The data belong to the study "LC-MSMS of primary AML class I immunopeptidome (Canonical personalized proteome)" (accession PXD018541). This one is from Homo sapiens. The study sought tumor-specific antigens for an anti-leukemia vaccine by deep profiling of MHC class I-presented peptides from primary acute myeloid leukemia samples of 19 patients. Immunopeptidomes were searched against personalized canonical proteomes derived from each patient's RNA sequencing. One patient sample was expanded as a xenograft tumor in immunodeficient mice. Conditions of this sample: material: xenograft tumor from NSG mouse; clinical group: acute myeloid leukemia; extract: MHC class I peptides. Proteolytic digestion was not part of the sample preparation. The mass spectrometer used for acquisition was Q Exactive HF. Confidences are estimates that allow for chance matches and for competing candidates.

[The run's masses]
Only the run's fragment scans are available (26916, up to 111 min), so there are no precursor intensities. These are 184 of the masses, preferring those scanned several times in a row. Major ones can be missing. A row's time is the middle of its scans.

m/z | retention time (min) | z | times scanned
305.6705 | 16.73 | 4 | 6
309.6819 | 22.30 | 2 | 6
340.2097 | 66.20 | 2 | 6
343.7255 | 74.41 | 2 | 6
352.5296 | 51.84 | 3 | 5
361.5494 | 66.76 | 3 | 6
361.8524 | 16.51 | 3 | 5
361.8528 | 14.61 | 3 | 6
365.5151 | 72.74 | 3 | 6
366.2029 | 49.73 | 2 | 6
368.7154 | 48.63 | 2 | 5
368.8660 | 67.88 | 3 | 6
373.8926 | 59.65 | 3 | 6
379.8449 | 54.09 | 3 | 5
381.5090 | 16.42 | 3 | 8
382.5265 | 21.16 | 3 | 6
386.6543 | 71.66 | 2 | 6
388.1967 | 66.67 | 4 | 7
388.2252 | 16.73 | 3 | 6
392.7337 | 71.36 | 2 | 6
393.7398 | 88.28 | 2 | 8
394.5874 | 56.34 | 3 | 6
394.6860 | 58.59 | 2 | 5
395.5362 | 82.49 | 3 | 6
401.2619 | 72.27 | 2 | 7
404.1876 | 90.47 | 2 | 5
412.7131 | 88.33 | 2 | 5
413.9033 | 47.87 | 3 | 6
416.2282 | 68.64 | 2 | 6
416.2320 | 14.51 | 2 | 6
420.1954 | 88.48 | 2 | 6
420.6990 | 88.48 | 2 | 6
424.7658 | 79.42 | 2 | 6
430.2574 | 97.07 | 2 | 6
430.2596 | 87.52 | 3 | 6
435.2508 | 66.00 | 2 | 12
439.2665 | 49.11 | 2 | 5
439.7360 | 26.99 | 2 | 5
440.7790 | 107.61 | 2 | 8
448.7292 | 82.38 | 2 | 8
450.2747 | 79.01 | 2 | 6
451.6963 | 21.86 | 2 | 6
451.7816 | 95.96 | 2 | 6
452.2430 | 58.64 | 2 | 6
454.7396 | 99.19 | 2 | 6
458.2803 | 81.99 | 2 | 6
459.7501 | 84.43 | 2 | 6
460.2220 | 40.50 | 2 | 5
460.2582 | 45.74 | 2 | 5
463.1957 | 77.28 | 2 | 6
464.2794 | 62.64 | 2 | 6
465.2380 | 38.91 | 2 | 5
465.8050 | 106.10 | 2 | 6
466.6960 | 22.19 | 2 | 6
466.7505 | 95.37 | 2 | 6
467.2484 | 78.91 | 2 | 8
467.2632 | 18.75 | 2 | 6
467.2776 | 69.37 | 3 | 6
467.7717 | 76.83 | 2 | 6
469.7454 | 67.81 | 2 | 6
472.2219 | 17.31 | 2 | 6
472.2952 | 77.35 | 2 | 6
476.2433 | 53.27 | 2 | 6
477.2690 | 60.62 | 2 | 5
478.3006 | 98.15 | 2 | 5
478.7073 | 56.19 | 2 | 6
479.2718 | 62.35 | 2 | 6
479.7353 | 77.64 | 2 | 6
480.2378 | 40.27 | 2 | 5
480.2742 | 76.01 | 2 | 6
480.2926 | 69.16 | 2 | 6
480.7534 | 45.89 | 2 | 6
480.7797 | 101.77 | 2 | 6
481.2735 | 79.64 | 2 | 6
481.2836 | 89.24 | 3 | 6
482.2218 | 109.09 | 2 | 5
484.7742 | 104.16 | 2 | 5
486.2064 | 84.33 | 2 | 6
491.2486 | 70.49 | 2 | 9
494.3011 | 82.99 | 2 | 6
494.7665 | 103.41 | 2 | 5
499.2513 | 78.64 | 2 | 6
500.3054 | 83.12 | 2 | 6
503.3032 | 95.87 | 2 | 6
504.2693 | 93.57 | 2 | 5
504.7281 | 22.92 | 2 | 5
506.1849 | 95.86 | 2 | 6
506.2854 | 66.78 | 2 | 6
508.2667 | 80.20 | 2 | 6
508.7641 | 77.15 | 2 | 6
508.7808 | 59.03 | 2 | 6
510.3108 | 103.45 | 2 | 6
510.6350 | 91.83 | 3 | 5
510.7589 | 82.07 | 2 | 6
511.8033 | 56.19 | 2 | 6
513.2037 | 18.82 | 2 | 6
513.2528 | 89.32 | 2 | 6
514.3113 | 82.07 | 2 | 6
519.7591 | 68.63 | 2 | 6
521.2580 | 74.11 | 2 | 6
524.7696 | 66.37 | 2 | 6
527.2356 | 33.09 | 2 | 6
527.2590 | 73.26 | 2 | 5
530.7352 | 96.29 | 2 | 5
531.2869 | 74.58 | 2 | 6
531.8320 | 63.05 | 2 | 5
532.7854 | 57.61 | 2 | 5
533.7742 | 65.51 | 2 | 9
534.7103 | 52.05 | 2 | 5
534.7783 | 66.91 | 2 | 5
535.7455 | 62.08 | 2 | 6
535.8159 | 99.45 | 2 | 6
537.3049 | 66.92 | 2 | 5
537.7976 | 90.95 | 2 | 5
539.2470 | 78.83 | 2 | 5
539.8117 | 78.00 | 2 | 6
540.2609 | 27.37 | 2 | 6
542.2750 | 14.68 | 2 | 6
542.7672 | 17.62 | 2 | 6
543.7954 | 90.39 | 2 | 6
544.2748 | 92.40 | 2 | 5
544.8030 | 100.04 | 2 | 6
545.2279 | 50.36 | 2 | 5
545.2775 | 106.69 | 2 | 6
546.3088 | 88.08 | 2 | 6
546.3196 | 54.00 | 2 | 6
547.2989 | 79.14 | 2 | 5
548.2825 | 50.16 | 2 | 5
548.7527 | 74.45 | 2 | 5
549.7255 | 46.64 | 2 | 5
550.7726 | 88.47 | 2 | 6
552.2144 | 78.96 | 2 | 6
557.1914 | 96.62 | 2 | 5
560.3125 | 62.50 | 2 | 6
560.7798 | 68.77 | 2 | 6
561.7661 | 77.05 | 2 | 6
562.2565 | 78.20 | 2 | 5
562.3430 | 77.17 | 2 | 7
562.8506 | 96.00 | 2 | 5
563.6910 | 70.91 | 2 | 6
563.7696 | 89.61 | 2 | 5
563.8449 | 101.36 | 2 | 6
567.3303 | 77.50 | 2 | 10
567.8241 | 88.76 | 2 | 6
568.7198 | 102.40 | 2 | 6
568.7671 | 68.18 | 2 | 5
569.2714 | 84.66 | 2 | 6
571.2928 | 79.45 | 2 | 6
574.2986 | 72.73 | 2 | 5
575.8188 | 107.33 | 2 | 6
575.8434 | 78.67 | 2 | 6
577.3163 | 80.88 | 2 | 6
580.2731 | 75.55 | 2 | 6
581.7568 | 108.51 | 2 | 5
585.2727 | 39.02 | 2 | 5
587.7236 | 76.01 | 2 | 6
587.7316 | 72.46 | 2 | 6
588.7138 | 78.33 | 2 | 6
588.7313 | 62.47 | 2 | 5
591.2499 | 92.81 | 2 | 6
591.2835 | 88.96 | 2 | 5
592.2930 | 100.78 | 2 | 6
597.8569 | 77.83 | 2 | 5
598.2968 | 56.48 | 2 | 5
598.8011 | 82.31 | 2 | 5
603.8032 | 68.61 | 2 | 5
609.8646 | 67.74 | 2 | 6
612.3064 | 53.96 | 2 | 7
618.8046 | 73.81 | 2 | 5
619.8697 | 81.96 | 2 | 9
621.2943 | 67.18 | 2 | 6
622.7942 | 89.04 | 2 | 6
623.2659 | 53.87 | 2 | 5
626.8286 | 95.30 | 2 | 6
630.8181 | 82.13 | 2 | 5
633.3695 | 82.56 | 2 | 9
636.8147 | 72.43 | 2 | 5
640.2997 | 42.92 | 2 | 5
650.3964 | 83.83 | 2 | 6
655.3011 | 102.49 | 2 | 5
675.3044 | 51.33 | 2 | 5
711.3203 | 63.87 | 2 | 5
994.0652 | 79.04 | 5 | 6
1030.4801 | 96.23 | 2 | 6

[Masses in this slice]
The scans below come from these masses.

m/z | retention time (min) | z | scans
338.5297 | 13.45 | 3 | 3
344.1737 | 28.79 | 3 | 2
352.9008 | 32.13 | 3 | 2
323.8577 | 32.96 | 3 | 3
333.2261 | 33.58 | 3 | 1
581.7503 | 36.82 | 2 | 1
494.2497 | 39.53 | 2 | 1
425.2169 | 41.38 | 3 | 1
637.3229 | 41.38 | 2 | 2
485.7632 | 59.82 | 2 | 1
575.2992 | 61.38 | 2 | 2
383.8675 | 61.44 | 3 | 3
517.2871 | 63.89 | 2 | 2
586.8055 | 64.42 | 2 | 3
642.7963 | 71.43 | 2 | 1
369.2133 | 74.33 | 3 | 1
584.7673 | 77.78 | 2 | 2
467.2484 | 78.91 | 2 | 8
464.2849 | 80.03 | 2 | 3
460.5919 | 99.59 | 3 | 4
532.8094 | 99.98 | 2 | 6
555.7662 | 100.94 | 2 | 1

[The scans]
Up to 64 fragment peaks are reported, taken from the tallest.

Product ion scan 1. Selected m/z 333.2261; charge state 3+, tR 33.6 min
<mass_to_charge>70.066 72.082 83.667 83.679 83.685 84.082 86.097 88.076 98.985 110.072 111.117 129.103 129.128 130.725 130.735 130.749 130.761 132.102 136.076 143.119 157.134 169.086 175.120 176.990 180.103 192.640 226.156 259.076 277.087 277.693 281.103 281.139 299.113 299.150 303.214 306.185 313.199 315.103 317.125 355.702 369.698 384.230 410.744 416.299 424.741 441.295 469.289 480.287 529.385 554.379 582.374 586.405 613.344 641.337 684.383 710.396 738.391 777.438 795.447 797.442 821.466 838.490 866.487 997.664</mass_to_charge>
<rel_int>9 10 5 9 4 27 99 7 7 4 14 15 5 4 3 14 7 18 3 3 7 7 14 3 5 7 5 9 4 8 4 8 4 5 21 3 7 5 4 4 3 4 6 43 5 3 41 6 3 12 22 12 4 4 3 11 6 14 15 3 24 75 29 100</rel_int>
Leading candidate: GRVVGIIKR (prob. 0.98)
Peak annotations:
- y1, 175.120
- y2, 303.214
- y3, 416.299
- y4, 529.385
- y5, 586.405
- b3, 313.199
- b5, 469.289
- b6, 582.374
- a5, 441.295
- a6, 554.379
- precursor, 997.664
- V immonium, 72.082
- K-NH3 immonium, 84.082
- L/I immonium, 86.097

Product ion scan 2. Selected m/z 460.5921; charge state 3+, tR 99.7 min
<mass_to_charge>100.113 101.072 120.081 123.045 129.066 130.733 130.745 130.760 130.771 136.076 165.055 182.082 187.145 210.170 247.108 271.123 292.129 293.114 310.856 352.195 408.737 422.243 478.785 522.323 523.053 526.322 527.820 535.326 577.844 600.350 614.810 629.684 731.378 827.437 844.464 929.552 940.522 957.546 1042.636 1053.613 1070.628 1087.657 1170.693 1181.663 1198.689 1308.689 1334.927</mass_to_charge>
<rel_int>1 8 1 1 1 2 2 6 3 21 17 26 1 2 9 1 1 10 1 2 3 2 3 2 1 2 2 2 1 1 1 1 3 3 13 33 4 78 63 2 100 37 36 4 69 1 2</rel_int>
Leading candidate: MRWRTILLQY (prob. 0.99)
Peak annotations:
- y1, 182.082
- b5, 731.378
- b6, 844.464
- b7, 957.546
- b8, 1070.628
- b9, 1198.689
- y2-H2O, 292.129
- y2-NH3, 293.114
- b2-NH3, 271.123
- b6-NH3, 827.437
- b7-NH3, 940.522
- b8-NH3, 1053.613
- b9-NH3, 1181.663
- a7, 929.552
- a8, 1042.636
- a9, 1170.693
- Q immonium, 101.072
- Y immonium, 136.076

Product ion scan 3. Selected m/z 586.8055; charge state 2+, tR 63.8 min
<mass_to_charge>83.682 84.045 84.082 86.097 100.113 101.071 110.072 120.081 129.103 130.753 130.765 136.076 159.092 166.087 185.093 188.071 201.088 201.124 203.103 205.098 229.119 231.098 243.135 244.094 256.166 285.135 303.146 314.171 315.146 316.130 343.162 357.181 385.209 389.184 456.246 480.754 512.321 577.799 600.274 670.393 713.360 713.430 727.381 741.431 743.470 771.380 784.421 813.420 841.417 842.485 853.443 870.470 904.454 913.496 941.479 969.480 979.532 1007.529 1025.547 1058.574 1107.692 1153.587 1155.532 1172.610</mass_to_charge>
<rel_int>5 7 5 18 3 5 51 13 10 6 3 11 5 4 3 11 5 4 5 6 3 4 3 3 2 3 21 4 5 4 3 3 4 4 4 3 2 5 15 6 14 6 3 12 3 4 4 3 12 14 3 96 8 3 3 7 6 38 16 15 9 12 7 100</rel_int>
Leading candidate: REILSAAEHF (prob. 0.50) / REIISAAEHF (prob. 0.50)
Peak annotations for the first candidate:
- y1, 166.087
- y2, 303.146
- b4, 512.321
- b6, 670.393
- b7, 741.431
- b8, 870.470
- b9, 1007.529
- y2-H2O, 285.135
- b8-NH3, 853.443
- a7, 713.430
- a9, 979.532
- precursor-H2O++, 577.799
- precursor, 1172.610
- E-H2O immonium, 84.045
- L/I immonium, 86.097
- H immonium, 110.072
- F immonium, 120.081
Likely also present: REANELQQW/2 at m/z 587.29, with y1 205.098, b5 600.274, b6 713.360, b7 841.417, b8 969.480

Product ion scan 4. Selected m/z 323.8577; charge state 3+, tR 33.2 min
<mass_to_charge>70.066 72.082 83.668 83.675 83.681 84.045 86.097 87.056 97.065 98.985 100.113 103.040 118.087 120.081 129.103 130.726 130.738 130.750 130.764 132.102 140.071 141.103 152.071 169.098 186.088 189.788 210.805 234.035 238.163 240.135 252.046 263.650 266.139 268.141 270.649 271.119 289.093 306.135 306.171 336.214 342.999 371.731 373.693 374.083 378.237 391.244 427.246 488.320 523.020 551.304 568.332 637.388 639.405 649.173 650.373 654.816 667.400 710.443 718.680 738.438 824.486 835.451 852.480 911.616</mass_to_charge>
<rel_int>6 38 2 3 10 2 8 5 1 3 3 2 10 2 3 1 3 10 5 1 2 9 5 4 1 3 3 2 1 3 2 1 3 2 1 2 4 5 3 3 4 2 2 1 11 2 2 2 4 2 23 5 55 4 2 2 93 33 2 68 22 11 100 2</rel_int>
Leading candidate: RRAPSVANV (prob. 0.85)
Peak annotations:
- y1, 118.087
- b5, 568.332
- b6, 667.400
- b7, 738.438
- b8, 852.480
- b5-NH3, 551.304
- b6-NH3, 650.373
- b8-NH3, 835.451
- a6, 639.405
- a7, 710.443
- a8, 824.486
- int(AP-CO), 141.103
- int(AP), 169.098
- int(AN), 186.088
- P immonium, 70.066
- V immonium, 72.082
- N immonium, 87.056

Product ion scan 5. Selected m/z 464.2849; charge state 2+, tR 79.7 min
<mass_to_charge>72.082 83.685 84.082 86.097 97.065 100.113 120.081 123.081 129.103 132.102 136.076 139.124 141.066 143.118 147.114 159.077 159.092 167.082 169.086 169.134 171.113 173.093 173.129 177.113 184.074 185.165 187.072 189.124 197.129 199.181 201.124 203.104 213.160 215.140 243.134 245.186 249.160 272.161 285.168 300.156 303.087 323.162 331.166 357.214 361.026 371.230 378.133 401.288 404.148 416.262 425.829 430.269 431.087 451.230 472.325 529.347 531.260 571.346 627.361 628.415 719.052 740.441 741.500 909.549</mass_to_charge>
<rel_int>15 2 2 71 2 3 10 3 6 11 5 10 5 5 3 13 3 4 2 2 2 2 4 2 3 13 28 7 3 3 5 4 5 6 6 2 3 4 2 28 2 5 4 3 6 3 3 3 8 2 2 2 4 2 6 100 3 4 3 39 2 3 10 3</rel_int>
Leading candidate: GELVGARLI (prob. 0.99)
Peak annotations:
- y1, 132.102
- y2, 245.186
- y3, 401.288
- y4, 472.325
- y5, 529.347
- y6, 628.415
- y7, 741.500
- b2, 187.072
- b3, 300.156
- a2, 159.077
- a3, 272.161
- int(LV-CO), 185.165
- int(LV), 213.160
- int(EL-CO), 215.140
- int(EL), 243.134
- int(GAR), 285.168
- V immonium, 72.082
- L/I immonium, 86.097

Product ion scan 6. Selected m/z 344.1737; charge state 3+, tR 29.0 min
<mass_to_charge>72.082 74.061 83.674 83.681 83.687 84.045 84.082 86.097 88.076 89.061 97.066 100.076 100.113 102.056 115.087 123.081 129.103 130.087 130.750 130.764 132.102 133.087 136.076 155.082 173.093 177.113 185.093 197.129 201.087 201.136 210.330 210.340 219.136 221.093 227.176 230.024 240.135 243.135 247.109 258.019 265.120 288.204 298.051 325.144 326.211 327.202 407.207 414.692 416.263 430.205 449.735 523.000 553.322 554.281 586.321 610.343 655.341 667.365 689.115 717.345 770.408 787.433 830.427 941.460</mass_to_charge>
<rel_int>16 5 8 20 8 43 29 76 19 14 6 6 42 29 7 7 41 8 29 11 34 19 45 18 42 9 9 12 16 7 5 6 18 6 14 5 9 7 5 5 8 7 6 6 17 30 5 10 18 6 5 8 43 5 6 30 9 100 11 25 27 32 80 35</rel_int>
Leading candidate: AEYGGHQRL (prob. 0.99)
Peak annotations:
- y1, 132.102
- y2, 288.204
- y3, 416.263
- y4, 553.322
- y5, 610.343
- y6, 667.365
- y7, 830.427
- b2, 201.087
- y7-NH3++, 407.207
- y8-H2O, 941.460
- a2, 173.093
- int(YG), 221.093
- E-H2O immonium, 84.045
- L/I immonium, 86.097
- E immonium, 102.056
- Y immonium, 136.076

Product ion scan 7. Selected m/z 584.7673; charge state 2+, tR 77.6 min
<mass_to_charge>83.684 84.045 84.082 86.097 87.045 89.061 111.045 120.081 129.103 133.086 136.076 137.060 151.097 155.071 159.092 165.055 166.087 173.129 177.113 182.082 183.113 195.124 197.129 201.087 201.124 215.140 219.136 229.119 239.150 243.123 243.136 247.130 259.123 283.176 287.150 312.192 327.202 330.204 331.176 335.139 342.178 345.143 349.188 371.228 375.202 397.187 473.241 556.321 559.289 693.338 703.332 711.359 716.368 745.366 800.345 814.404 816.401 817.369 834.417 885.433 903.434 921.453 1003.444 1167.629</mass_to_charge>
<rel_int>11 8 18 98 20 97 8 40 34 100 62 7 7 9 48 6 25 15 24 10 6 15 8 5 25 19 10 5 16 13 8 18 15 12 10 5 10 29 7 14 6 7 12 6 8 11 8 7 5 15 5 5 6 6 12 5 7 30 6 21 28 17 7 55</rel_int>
Leading candidate: KESQETNWF (prob. 0.90)
Peak annotations:
- y1, 166.087
- b4, 473.241
- b6, 703.332
- b7, 817.369
- b8, 1003.444
- b7-NH3, 800.345
- E-H2O immonium, 84.045
- K-NH3 immonium, 84.082
- F immonium, 120.081
- W immonium, 159.092

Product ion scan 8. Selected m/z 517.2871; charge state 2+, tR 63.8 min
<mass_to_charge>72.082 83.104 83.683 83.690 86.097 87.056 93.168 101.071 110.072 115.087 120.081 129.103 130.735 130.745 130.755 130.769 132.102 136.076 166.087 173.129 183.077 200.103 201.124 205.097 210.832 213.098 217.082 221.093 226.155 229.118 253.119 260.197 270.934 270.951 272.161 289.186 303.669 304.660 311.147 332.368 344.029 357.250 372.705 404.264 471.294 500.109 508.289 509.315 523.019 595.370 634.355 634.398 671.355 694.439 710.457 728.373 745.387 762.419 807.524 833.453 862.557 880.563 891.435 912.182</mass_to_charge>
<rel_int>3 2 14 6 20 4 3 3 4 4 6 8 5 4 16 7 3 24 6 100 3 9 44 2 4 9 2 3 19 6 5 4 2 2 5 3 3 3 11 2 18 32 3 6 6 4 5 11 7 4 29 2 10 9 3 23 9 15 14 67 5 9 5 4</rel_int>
Leading candidate: SLAQYNPKL (prob. 0.99)
Peak annotations:
- y1, 132.102
- y2, 260.197
- y3, 357.250
- y4, 471.294
- y5, 634.355
- y6, 762.419
- y7, 833.453
- b2, 201.124
- b3, 272.161
- y6-NH3, 745.387
- a2, 173.129
- int(AQ), 200.103
- int(PK), 226.155
- L/I immonium, 86.097
- N immonium, 87.056
- Q immonium, 101.071
- Y immonium, 136.076

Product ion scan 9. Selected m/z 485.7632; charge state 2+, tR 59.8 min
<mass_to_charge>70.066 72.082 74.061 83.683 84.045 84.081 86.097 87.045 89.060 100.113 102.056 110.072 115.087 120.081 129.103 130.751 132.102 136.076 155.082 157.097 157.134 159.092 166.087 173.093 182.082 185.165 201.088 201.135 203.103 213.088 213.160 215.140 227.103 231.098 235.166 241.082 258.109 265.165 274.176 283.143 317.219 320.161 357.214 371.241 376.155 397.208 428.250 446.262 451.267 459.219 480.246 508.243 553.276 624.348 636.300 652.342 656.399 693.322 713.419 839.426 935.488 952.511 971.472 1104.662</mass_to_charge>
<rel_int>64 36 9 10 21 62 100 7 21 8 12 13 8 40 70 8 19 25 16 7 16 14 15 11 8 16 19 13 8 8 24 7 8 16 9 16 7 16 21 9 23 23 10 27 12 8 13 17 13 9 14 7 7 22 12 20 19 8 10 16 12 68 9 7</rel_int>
Leading candidate: QEGPLEGKI (prob. 0.99)
Peak annotations:
- y1, 132.102
- y3, 317.219
- y4, 446.262
- y6, 656.399
- y7, 713.419
- y7++, 357.214
- b2, 258.109
- b8, 839.426
- y4-H2O, 428.250
- b2-NH3, 241.082
- b5-NH3, 508.243
- b6-H2O, 636.300
- b7-H2O, 693.322
- int(EGPL), 397.208
- P immonium, 70.066
- E-H2O immonium, 84.045
- K-NH3 immonium, 84.081
- L/I immonium, 86.097
- E immonium, 102.056

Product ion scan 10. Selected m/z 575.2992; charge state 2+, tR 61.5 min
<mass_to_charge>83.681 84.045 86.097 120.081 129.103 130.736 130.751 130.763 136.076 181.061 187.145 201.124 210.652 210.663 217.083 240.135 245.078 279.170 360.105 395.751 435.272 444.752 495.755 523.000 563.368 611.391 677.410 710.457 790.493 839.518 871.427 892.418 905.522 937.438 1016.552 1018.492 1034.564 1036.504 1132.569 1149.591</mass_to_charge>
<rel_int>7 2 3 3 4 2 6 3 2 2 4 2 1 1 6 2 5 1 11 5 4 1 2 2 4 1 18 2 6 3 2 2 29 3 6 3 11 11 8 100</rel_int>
Leading candidate: DEDINKRFL (prob. 0.99)
Peak annotations:
- y2, 279.170
- y3, 435.272
- y4, 563.368
- y5, 677.410
- y6, 790.493
- y6++, 395.751
- y7, 905.522
- y8, 1034.564
- b2, 245.078
- b3, 360.105
- b7, 871.427
- b8, 1018.492
- y7-NH3++, 444.752
- y8-H2O, 1016.552
- a2, 217.083
- precursor, 1149.591
- E-H2O immonium, 84.045
- L/I immonium, 86.097
- F immonium, 120.081

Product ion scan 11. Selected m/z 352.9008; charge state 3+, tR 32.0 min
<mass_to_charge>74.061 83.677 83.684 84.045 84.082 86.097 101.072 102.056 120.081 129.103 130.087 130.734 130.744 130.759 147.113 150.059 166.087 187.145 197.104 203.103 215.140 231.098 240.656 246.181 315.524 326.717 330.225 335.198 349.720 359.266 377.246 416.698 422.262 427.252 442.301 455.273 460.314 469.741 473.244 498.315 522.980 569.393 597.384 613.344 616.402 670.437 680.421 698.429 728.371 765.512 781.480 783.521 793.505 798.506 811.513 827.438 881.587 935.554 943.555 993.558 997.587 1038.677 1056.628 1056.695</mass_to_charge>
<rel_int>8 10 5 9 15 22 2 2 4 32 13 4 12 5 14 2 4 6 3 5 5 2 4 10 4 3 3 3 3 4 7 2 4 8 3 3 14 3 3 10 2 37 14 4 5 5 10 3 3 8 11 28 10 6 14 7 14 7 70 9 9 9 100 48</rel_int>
Leading candidate: GRVKGVTIVK (prob. 0.99)
Peak annotations:
- y1, 147.113
- y1++, 74.061
- y2, 246.181
- y3, 359.266
- y4, 460.314
- y6, 616.402
- b5, 498.315
- b6, 597.384
- b7, 698.429
- b7++, 349.720
- b8, 811.513
- y1-H2O, 129.103
- y1-NH3, 130.087
- y4-H2O, 442.301
- b2-NH3, 197.104
- b5-H2O++, 240.656
- b7-H2O, 680.421
- b8-H2O, 793.505
- a6, 569.393
- a7, 670.437
- a8, 783.521
- precursor, 1056.695
- K-NH3 immonium, 84.082
- L/I immonium, 86.097

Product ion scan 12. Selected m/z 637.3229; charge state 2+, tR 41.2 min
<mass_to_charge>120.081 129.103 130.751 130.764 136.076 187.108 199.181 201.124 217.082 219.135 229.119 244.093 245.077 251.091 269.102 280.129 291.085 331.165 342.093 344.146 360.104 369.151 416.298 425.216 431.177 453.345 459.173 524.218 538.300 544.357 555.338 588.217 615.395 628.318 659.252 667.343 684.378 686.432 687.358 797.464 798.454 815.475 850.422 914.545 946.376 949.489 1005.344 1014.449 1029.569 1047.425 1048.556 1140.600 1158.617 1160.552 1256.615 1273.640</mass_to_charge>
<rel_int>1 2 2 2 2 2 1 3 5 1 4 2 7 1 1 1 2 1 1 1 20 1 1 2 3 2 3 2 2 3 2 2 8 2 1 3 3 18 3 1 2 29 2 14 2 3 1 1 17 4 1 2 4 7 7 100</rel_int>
Leading candidate: DEDVEAAQRKL (prob. 0.99)
Peak annotations:
- y3, 416.298
- y4, 544.357
- y5, 615.395
- y6, 686.432
- y7, 815.475
- y8, 914.545
- y9, 1029.569
- y10, 1158.617
- b2, 245.077
- b3, 360.104
- b4, 459.173
- b5, 588.217
- b6, 659.252
- b9, 1014.449
- y7-H2O, 797.464
- y7-NH3, 798.454
- y10-H2O, 1140.600
- b3-H2O, 342.093
- a2, 217.082
- a4, 431.177
- precursor-H2O++, 628.318
- precursor, 1273.640
- int(VE-CO), 201.124
- int(VE), 229.119
- int(EDV), 344.146

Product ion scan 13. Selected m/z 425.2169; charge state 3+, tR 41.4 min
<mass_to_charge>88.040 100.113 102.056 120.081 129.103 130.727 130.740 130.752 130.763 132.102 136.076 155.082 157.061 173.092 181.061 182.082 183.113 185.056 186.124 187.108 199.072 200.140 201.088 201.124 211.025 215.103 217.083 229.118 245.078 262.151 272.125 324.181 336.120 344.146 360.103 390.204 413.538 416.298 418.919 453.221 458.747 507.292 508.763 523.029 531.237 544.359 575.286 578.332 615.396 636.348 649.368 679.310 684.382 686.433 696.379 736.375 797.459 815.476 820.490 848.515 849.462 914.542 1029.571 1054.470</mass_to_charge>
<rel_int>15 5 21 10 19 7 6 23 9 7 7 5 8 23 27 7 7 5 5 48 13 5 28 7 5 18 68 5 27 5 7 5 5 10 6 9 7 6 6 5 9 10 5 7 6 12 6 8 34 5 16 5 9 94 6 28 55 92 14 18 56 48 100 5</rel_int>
Same neutral mass as scan 12, in a different charge state and at about the same time. Shared peaks include that scan's b3, y3, y4, y5, y6, y7, y8 and y9.
Leading candidate: DEDVEAAQRKL (prob. 0.99)
Peak annotations:
- y1, 132.102
- y3, 416.298
- y4, 544.359
- y5, 615.396
- y6, 686.433
- y7, 815.476
- y8, 914.542
- y9, 1029.571
- b2, 245.078
- b3, 360.103
- y3-NH3++, 200.140
- y7-H2O, 797.459
- a1, 88.040
- a2, 217.083
- int(EA-CO), 173.092
- int(DV-CO), 187.108
- int(EA), 201.088
- int(VE-CO), 201.124
- int(DV), 215.103
- int(VE), 229.118
- int(EAA), 272.125
- int(EDV), 344.146
- E immonium, 102.056

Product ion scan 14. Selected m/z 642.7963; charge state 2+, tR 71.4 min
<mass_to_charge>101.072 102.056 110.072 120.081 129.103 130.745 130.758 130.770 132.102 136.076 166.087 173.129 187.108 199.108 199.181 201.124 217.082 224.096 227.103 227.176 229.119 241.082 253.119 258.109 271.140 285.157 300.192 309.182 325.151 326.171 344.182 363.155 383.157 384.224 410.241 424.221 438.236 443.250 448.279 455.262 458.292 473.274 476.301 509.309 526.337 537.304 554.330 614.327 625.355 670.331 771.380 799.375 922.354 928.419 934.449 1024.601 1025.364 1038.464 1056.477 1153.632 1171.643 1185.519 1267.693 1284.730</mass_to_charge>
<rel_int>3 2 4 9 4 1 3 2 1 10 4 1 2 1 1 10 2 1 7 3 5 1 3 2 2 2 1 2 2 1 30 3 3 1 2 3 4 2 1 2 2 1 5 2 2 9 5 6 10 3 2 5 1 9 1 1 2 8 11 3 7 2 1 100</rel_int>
Leading candidate: VEQEENRFSF (prob. 0.99)
Peak annotations:
- y1, 166.087
- y2, 253.119
- y5, 670.331
- y6, 799.375
- y7, 928.419
- y8, 1056.477
- y9, 1185.519
- b2, 229.119
- y8-H2O, 1038.464
- a2, 201.124
- Q immonium, 101.072
- E immonium, 102.056
- F immonium, 120.081

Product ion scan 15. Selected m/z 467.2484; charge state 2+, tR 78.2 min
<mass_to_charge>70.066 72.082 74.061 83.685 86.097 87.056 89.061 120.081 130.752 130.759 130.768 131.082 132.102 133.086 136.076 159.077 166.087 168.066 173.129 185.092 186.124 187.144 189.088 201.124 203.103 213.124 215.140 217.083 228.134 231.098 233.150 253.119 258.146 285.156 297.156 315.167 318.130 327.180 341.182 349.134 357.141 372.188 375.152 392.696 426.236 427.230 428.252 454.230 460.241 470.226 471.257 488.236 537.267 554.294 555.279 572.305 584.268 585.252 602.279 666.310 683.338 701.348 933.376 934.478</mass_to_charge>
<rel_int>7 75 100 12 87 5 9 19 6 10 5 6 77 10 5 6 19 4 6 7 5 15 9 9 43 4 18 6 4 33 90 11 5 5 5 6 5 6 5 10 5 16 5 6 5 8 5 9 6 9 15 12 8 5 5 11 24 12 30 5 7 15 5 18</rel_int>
Leading candidate: TESGLNVTL (prob. 0.99)
Peak annotations:
- y1, 132.102
- y2, 233.150
- b2, 231.098
- b3, 318.130
- b4, 375.152
- b5, 488.236
- b6, 602.279
- b7, 701.348
- y2-H2O, 215.140
- y4-H2O, 428.252
- b4-H2O, 357.141
- b5-H2O, 470.226
- b6-H2O, 584.268
- b6-NH3, 585.252
- b7-H2O, 683.338
- a1, 74.061
- a2, 203.103
- a5, 460.241
- int(VT-CO), 173.129
- int(ES-CO), 189.088
- int(VT), 201.124
- int(ES), 217.083
- int(LN), 228.134
- int(SGL), 258.146
- int(GLN), 285.156
- int(NVT-H2O), 297.156
- int(NVT), 315.167
- int(SGLN), 372.188
- V immonium, 72.082
- L/I immonium, 86.097
- N immonium, 87.056

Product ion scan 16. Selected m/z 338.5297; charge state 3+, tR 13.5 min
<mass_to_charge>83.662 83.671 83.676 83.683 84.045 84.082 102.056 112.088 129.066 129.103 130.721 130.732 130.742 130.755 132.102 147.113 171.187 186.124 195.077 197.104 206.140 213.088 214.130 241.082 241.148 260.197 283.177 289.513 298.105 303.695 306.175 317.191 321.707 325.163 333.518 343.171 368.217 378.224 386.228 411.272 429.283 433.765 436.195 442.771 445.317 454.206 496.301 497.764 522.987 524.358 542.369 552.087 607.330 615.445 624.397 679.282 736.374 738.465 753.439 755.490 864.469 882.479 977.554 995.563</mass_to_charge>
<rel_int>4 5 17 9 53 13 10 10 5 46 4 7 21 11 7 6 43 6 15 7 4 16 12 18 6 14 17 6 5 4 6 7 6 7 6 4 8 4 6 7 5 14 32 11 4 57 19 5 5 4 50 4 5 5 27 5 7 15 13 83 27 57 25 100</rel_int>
Leading candidate: not identified

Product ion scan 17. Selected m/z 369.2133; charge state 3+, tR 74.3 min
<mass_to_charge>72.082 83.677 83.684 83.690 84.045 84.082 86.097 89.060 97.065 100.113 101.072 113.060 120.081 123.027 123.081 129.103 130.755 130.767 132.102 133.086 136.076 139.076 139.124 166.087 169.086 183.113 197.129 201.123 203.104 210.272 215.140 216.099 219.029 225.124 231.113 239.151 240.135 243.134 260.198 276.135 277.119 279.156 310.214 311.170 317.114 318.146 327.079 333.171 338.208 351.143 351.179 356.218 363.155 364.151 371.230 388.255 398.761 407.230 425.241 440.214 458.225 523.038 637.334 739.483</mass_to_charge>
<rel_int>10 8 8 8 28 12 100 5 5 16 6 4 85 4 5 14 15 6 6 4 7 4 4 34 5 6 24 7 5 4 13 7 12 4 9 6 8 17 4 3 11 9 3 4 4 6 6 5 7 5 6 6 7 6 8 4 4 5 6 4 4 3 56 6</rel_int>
Leading candidate: KEAEFLQKL (prob. 0.99)
Peak annotations:
- y1, 132.102
- y2, 260.198
- y3, 388.255
- b4, 458.225
- y3-NH3, 371.230
- b2-H2O, 240.135
- b3-H2O, 311.170
- b4-H2O, 440.214
- b6-NH3++, 351.179
- E-H2O immonium, 84.045
- K-NH3 immonium, 84.082
- L/I immonium, 86.097
- Q immonium, 101.072
- F immonium, 120.081

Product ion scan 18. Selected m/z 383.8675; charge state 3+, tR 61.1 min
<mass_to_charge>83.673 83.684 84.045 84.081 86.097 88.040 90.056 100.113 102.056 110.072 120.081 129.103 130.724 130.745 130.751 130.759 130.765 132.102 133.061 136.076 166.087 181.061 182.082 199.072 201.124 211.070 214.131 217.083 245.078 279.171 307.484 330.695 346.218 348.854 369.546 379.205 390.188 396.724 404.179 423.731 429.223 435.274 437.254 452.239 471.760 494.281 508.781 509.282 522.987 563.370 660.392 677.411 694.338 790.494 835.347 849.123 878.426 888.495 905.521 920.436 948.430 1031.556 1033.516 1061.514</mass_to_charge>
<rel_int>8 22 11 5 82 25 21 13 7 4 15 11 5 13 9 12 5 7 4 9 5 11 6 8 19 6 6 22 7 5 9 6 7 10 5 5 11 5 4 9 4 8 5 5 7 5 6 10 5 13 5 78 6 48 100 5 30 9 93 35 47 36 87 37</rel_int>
Same neutral mass as scan 10, in a different charge state and at about the same time. The peaks in common include that scan's b2, y2, y3, y4, y5, y6 and y7.
Leading candidate: DEDINKRFL (prob. 0.99)
Peak annotations:
- y1, 132.102
- y2, 279.171
- y3, 435.274
- y4, 563.370
- y5, 677.411
- y6, 790.494
- y7, 905.521
- b2, 245.078
- y5-NH3++, 330.695
- y7-NH3, 888.495
- y8-H2O++, 508.781
- a1, 88.040
- a2, 217.083
- E-H2O immonium, 84.045
- K-NH3 immonium, 84.081
- L/I immonium, 86.097
- E immonium, 102.056
- F immonium, 120.081

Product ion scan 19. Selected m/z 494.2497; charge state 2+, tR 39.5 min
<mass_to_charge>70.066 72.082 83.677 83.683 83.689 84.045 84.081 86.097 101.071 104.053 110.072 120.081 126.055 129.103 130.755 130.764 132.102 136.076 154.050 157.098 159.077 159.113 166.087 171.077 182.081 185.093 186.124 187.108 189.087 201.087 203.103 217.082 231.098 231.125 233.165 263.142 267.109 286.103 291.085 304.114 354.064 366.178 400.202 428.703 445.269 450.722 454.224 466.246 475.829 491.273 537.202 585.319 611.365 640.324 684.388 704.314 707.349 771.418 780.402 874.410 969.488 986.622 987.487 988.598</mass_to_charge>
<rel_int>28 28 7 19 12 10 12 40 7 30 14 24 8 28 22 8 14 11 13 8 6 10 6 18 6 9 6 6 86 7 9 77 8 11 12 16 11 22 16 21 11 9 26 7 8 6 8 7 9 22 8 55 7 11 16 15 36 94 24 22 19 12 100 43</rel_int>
Leading candidate: SESVGKHML (prob. 0.99)
Peak annotations:
- y1, 132.102
- y2, 263.142
- y3, 400.202
- y5, 585.319
- y6, 684.388
- y7, 771.418
- b2, 217.082
- b3, 304.114
- b8++, 428.703
- b3-H2O, 286.103
- b7-H2O, 707.349
- a2, 189.087
- precursor, 987.487
- int(VG-CO), 129.103
- int(VG), 157.098
- int(SV-CO), 159.113
- int(GK), 186.124
- int(SV), 187.108
- int(GKHM), 454.224
- V immonium, 72.082
- E-H2O immonium, 84.045
- K-NH3 immonium, 84.081
- L/I immonium, 86.097
- M immonium, 104.053
- H immonium, 110.072

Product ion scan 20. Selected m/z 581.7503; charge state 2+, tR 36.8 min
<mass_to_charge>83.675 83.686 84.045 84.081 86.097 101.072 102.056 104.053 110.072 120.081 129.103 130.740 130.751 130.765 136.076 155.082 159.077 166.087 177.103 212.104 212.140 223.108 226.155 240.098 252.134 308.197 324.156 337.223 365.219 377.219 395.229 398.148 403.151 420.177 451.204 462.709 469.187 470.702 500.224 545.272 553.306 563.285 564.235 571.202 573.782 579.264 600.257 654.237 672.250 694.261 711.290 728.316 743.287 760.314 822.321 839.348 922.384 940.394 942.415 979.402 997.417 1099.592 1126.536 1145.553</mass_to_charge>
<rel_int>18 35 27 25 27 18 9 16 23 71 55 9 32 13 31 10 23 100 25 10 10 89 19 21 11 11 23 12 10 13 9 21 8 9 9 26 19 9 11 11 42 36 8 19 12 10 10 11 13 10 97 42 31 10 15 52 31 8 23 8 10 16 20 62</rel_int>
Leading candidate: MEHANQQTGF (prob. 0.99)
Peak annotations:
- y1, 166.087
- y2, 223.108
- y3, 324.156
- b3, 398.148
- b4, 469.187
- b6, 711.290
- b7, 839.348
- b7++, 420.177
- b8, 940.394
- b8++, 470.702
- b9, 997.417
- b6-NH3, 694.261
- b7-NH3, 822.321
- b8-H2O, 922.384
- b9-H2O, 979.402
- int(TG), 159.077
- int(HANQ), 451.204
- E-H2O immonium, 84.045
- Q immonium, 101.072
- E immonium, 102.056
- M immonium, 104.053
- H immonium, 110.072
- F immonium, 120.081

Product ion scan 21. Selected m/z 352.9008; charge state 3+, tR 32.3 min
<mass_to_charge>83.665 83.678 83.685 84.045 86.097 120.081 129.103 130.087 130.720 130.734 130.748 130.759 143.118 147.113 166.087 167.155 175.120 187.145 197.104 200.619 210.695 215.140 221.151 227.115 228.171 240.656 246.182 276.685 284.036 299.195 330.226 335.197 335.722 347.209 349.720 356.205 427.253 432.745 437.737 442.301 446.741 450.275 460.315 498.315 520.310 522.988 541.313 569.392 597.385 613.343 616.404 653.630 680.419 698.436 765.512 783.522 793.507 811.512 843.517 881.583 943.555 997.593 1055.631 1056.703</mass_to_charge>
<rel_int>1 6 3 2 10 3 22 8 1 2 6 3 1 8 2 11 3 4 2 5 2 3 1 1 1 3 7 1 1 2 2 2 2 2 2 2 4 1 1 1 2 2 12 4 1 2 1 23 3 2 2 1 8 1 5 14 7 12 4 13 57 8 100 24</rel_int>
Same precursor as scan 11 and at about the same time. Shared peaks include scan 11's b6, b7, b7++, b8, y1, y2, y4 and y6.
Leading candidate: GRVKGVTIVK (prob. 0.99)
Peak annotations:
- y1, 147.113
- y2, 246.182
- y4, 460.315
- y6, 616.404
- b4++, 221.151
- b5, 498.315
- b6, 597.385
- b6++, 299.195
- b7, 698.436
- b7++, 349.720
- b8, 811.512
- y1-H2O, 129.103
- y1-NH3, 130.087
- y2-H2O, 228.171
- y4-H2O, 442.301
- b2-NH3, 197.104
- b5-H2O++, 240.656
- b7-H2O, 680.419
- b8-H2O, 793.507
- a6, 569.392
- a8, 783.522
- L/I immonium, 86.097

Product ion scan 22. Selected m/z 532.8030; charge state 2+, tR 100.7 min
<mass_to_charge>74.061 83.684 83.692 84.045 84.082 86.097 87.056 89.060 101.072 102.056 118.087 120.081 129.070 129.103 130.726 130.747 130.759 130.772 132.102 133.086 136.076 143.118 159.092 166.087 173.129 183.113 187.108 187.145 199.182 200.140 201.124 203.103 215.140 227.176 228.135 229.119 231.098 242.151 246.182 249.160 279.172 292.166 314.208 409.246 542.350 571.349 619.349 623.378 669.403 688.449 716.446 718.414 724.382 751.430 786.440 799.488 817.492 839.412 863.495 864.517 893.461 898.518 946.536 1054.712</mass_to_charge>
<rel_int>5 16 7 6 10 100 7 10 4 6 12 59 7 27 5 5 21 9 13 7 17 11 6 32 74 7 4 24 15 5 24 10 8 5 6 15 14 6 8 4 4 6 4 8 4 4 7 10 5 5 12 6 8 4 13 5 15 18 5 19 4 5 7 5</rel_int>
Leading candidate: TEKLSINLF (prob. 0.75)
Peak annotations:
- y1, 166.087
- y2, 279.172
- b2, 231.098
- b7, 786.440
- y7-NH3, 817.492
- y7-NH3++, 409.246
- y8-NH3, 946.536
- a1, 74.061
- a2, 203.103
- E-H2O immonium, 84.045
- K-NH3 immonium, 84.082
- L/I immonium, 86.097
- N immonium, 87.056
- E immonium, 102.056
- F immonium, 120.081
Likely also present: SLLQTLYKV/2 at m/z 532.82, with y1 118.087, b2 201.124, y2 246.182, b3 314.208, y5 623.378, y6 751.430, y7 864.517

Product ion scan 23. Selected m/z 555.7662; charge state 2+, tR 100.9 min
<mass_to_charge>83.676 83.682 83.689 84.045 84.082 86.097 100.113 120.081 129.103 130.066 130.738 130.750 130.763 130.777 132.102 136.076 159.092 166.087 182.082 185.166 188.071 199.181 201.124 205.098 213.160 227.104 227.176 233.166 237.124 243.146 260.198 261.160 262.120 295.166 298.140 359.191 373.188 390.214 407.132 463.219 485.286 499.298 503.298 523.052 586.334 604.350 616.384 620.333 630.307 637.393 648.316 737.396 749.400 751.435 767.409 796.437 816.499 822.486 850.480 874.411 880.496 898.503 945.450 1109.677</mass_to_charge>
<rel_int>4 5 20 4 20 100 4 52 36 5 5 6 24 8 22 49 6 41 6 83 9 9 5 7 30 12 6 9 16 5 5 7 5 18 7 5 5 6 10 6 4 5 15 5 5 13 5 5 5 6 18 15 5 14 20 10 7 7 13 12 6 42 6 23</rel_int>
Leading candidate: KEGFWPEAF (prob. 0.99)
Peak annotations:
- y1, 166.087
- y2, 237.124
- y4, 463.219
- b5, 648.316
- b6++, 373.188
- b7, 874.411
- b8, 945.450
- b3-NH3, 298.140
- b5-H2O, 630.307
- E-H2O immonium, 84.045
- K-NH3 immonium, 84.082
- F immonium, 120.081
- W immonium, 159.092
Likely also present: VLFNKLTYL/2 at m/z 555.83, with y1 132.102, b2 213.160, y2 295.166, y5 637.393, y6 751.435, b7 816.499, y7 898.503

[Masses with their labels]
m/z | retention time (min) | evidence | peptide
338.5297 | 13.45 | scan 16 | unknown
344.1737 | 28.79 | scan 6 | AEYGGHQRL
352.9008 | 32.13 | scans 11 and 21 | GRVKGVTIVK
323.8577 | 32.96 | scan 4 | RRAPSVANV
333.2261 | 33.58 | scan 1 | GRVVGIIKR
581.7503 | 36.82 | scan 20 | MEHANQQTGF
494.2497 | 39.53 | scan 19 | SESVGKHML
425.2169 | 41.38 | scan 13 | DEDVEAAQRKL
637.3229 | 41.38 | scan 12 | DEDVEAAQRKL
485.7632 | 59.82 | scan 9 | QEGPLEGKI
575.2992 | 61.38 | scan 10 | DEDINKRFL
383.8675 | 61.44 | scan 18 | DEDINKRFL
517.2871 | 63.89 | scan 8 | SLAQYNPKL
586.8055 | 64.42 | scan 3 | REILSAAEHF (I or L uncertain)
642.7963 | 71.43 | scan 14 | VEQEENRFSF
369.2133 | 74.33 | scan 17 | KEAEFLQKL
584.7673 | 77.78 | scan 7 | KESQETNWF
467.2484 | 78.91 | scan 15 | TESGLNVTL
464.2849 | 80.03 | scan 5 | GELVGARLI
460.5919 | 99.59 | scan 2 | MRWRTILLQY
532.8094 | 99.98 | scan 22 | TEKLSINLF (uncertain)
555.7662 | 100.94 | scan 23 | KEGFWPEAF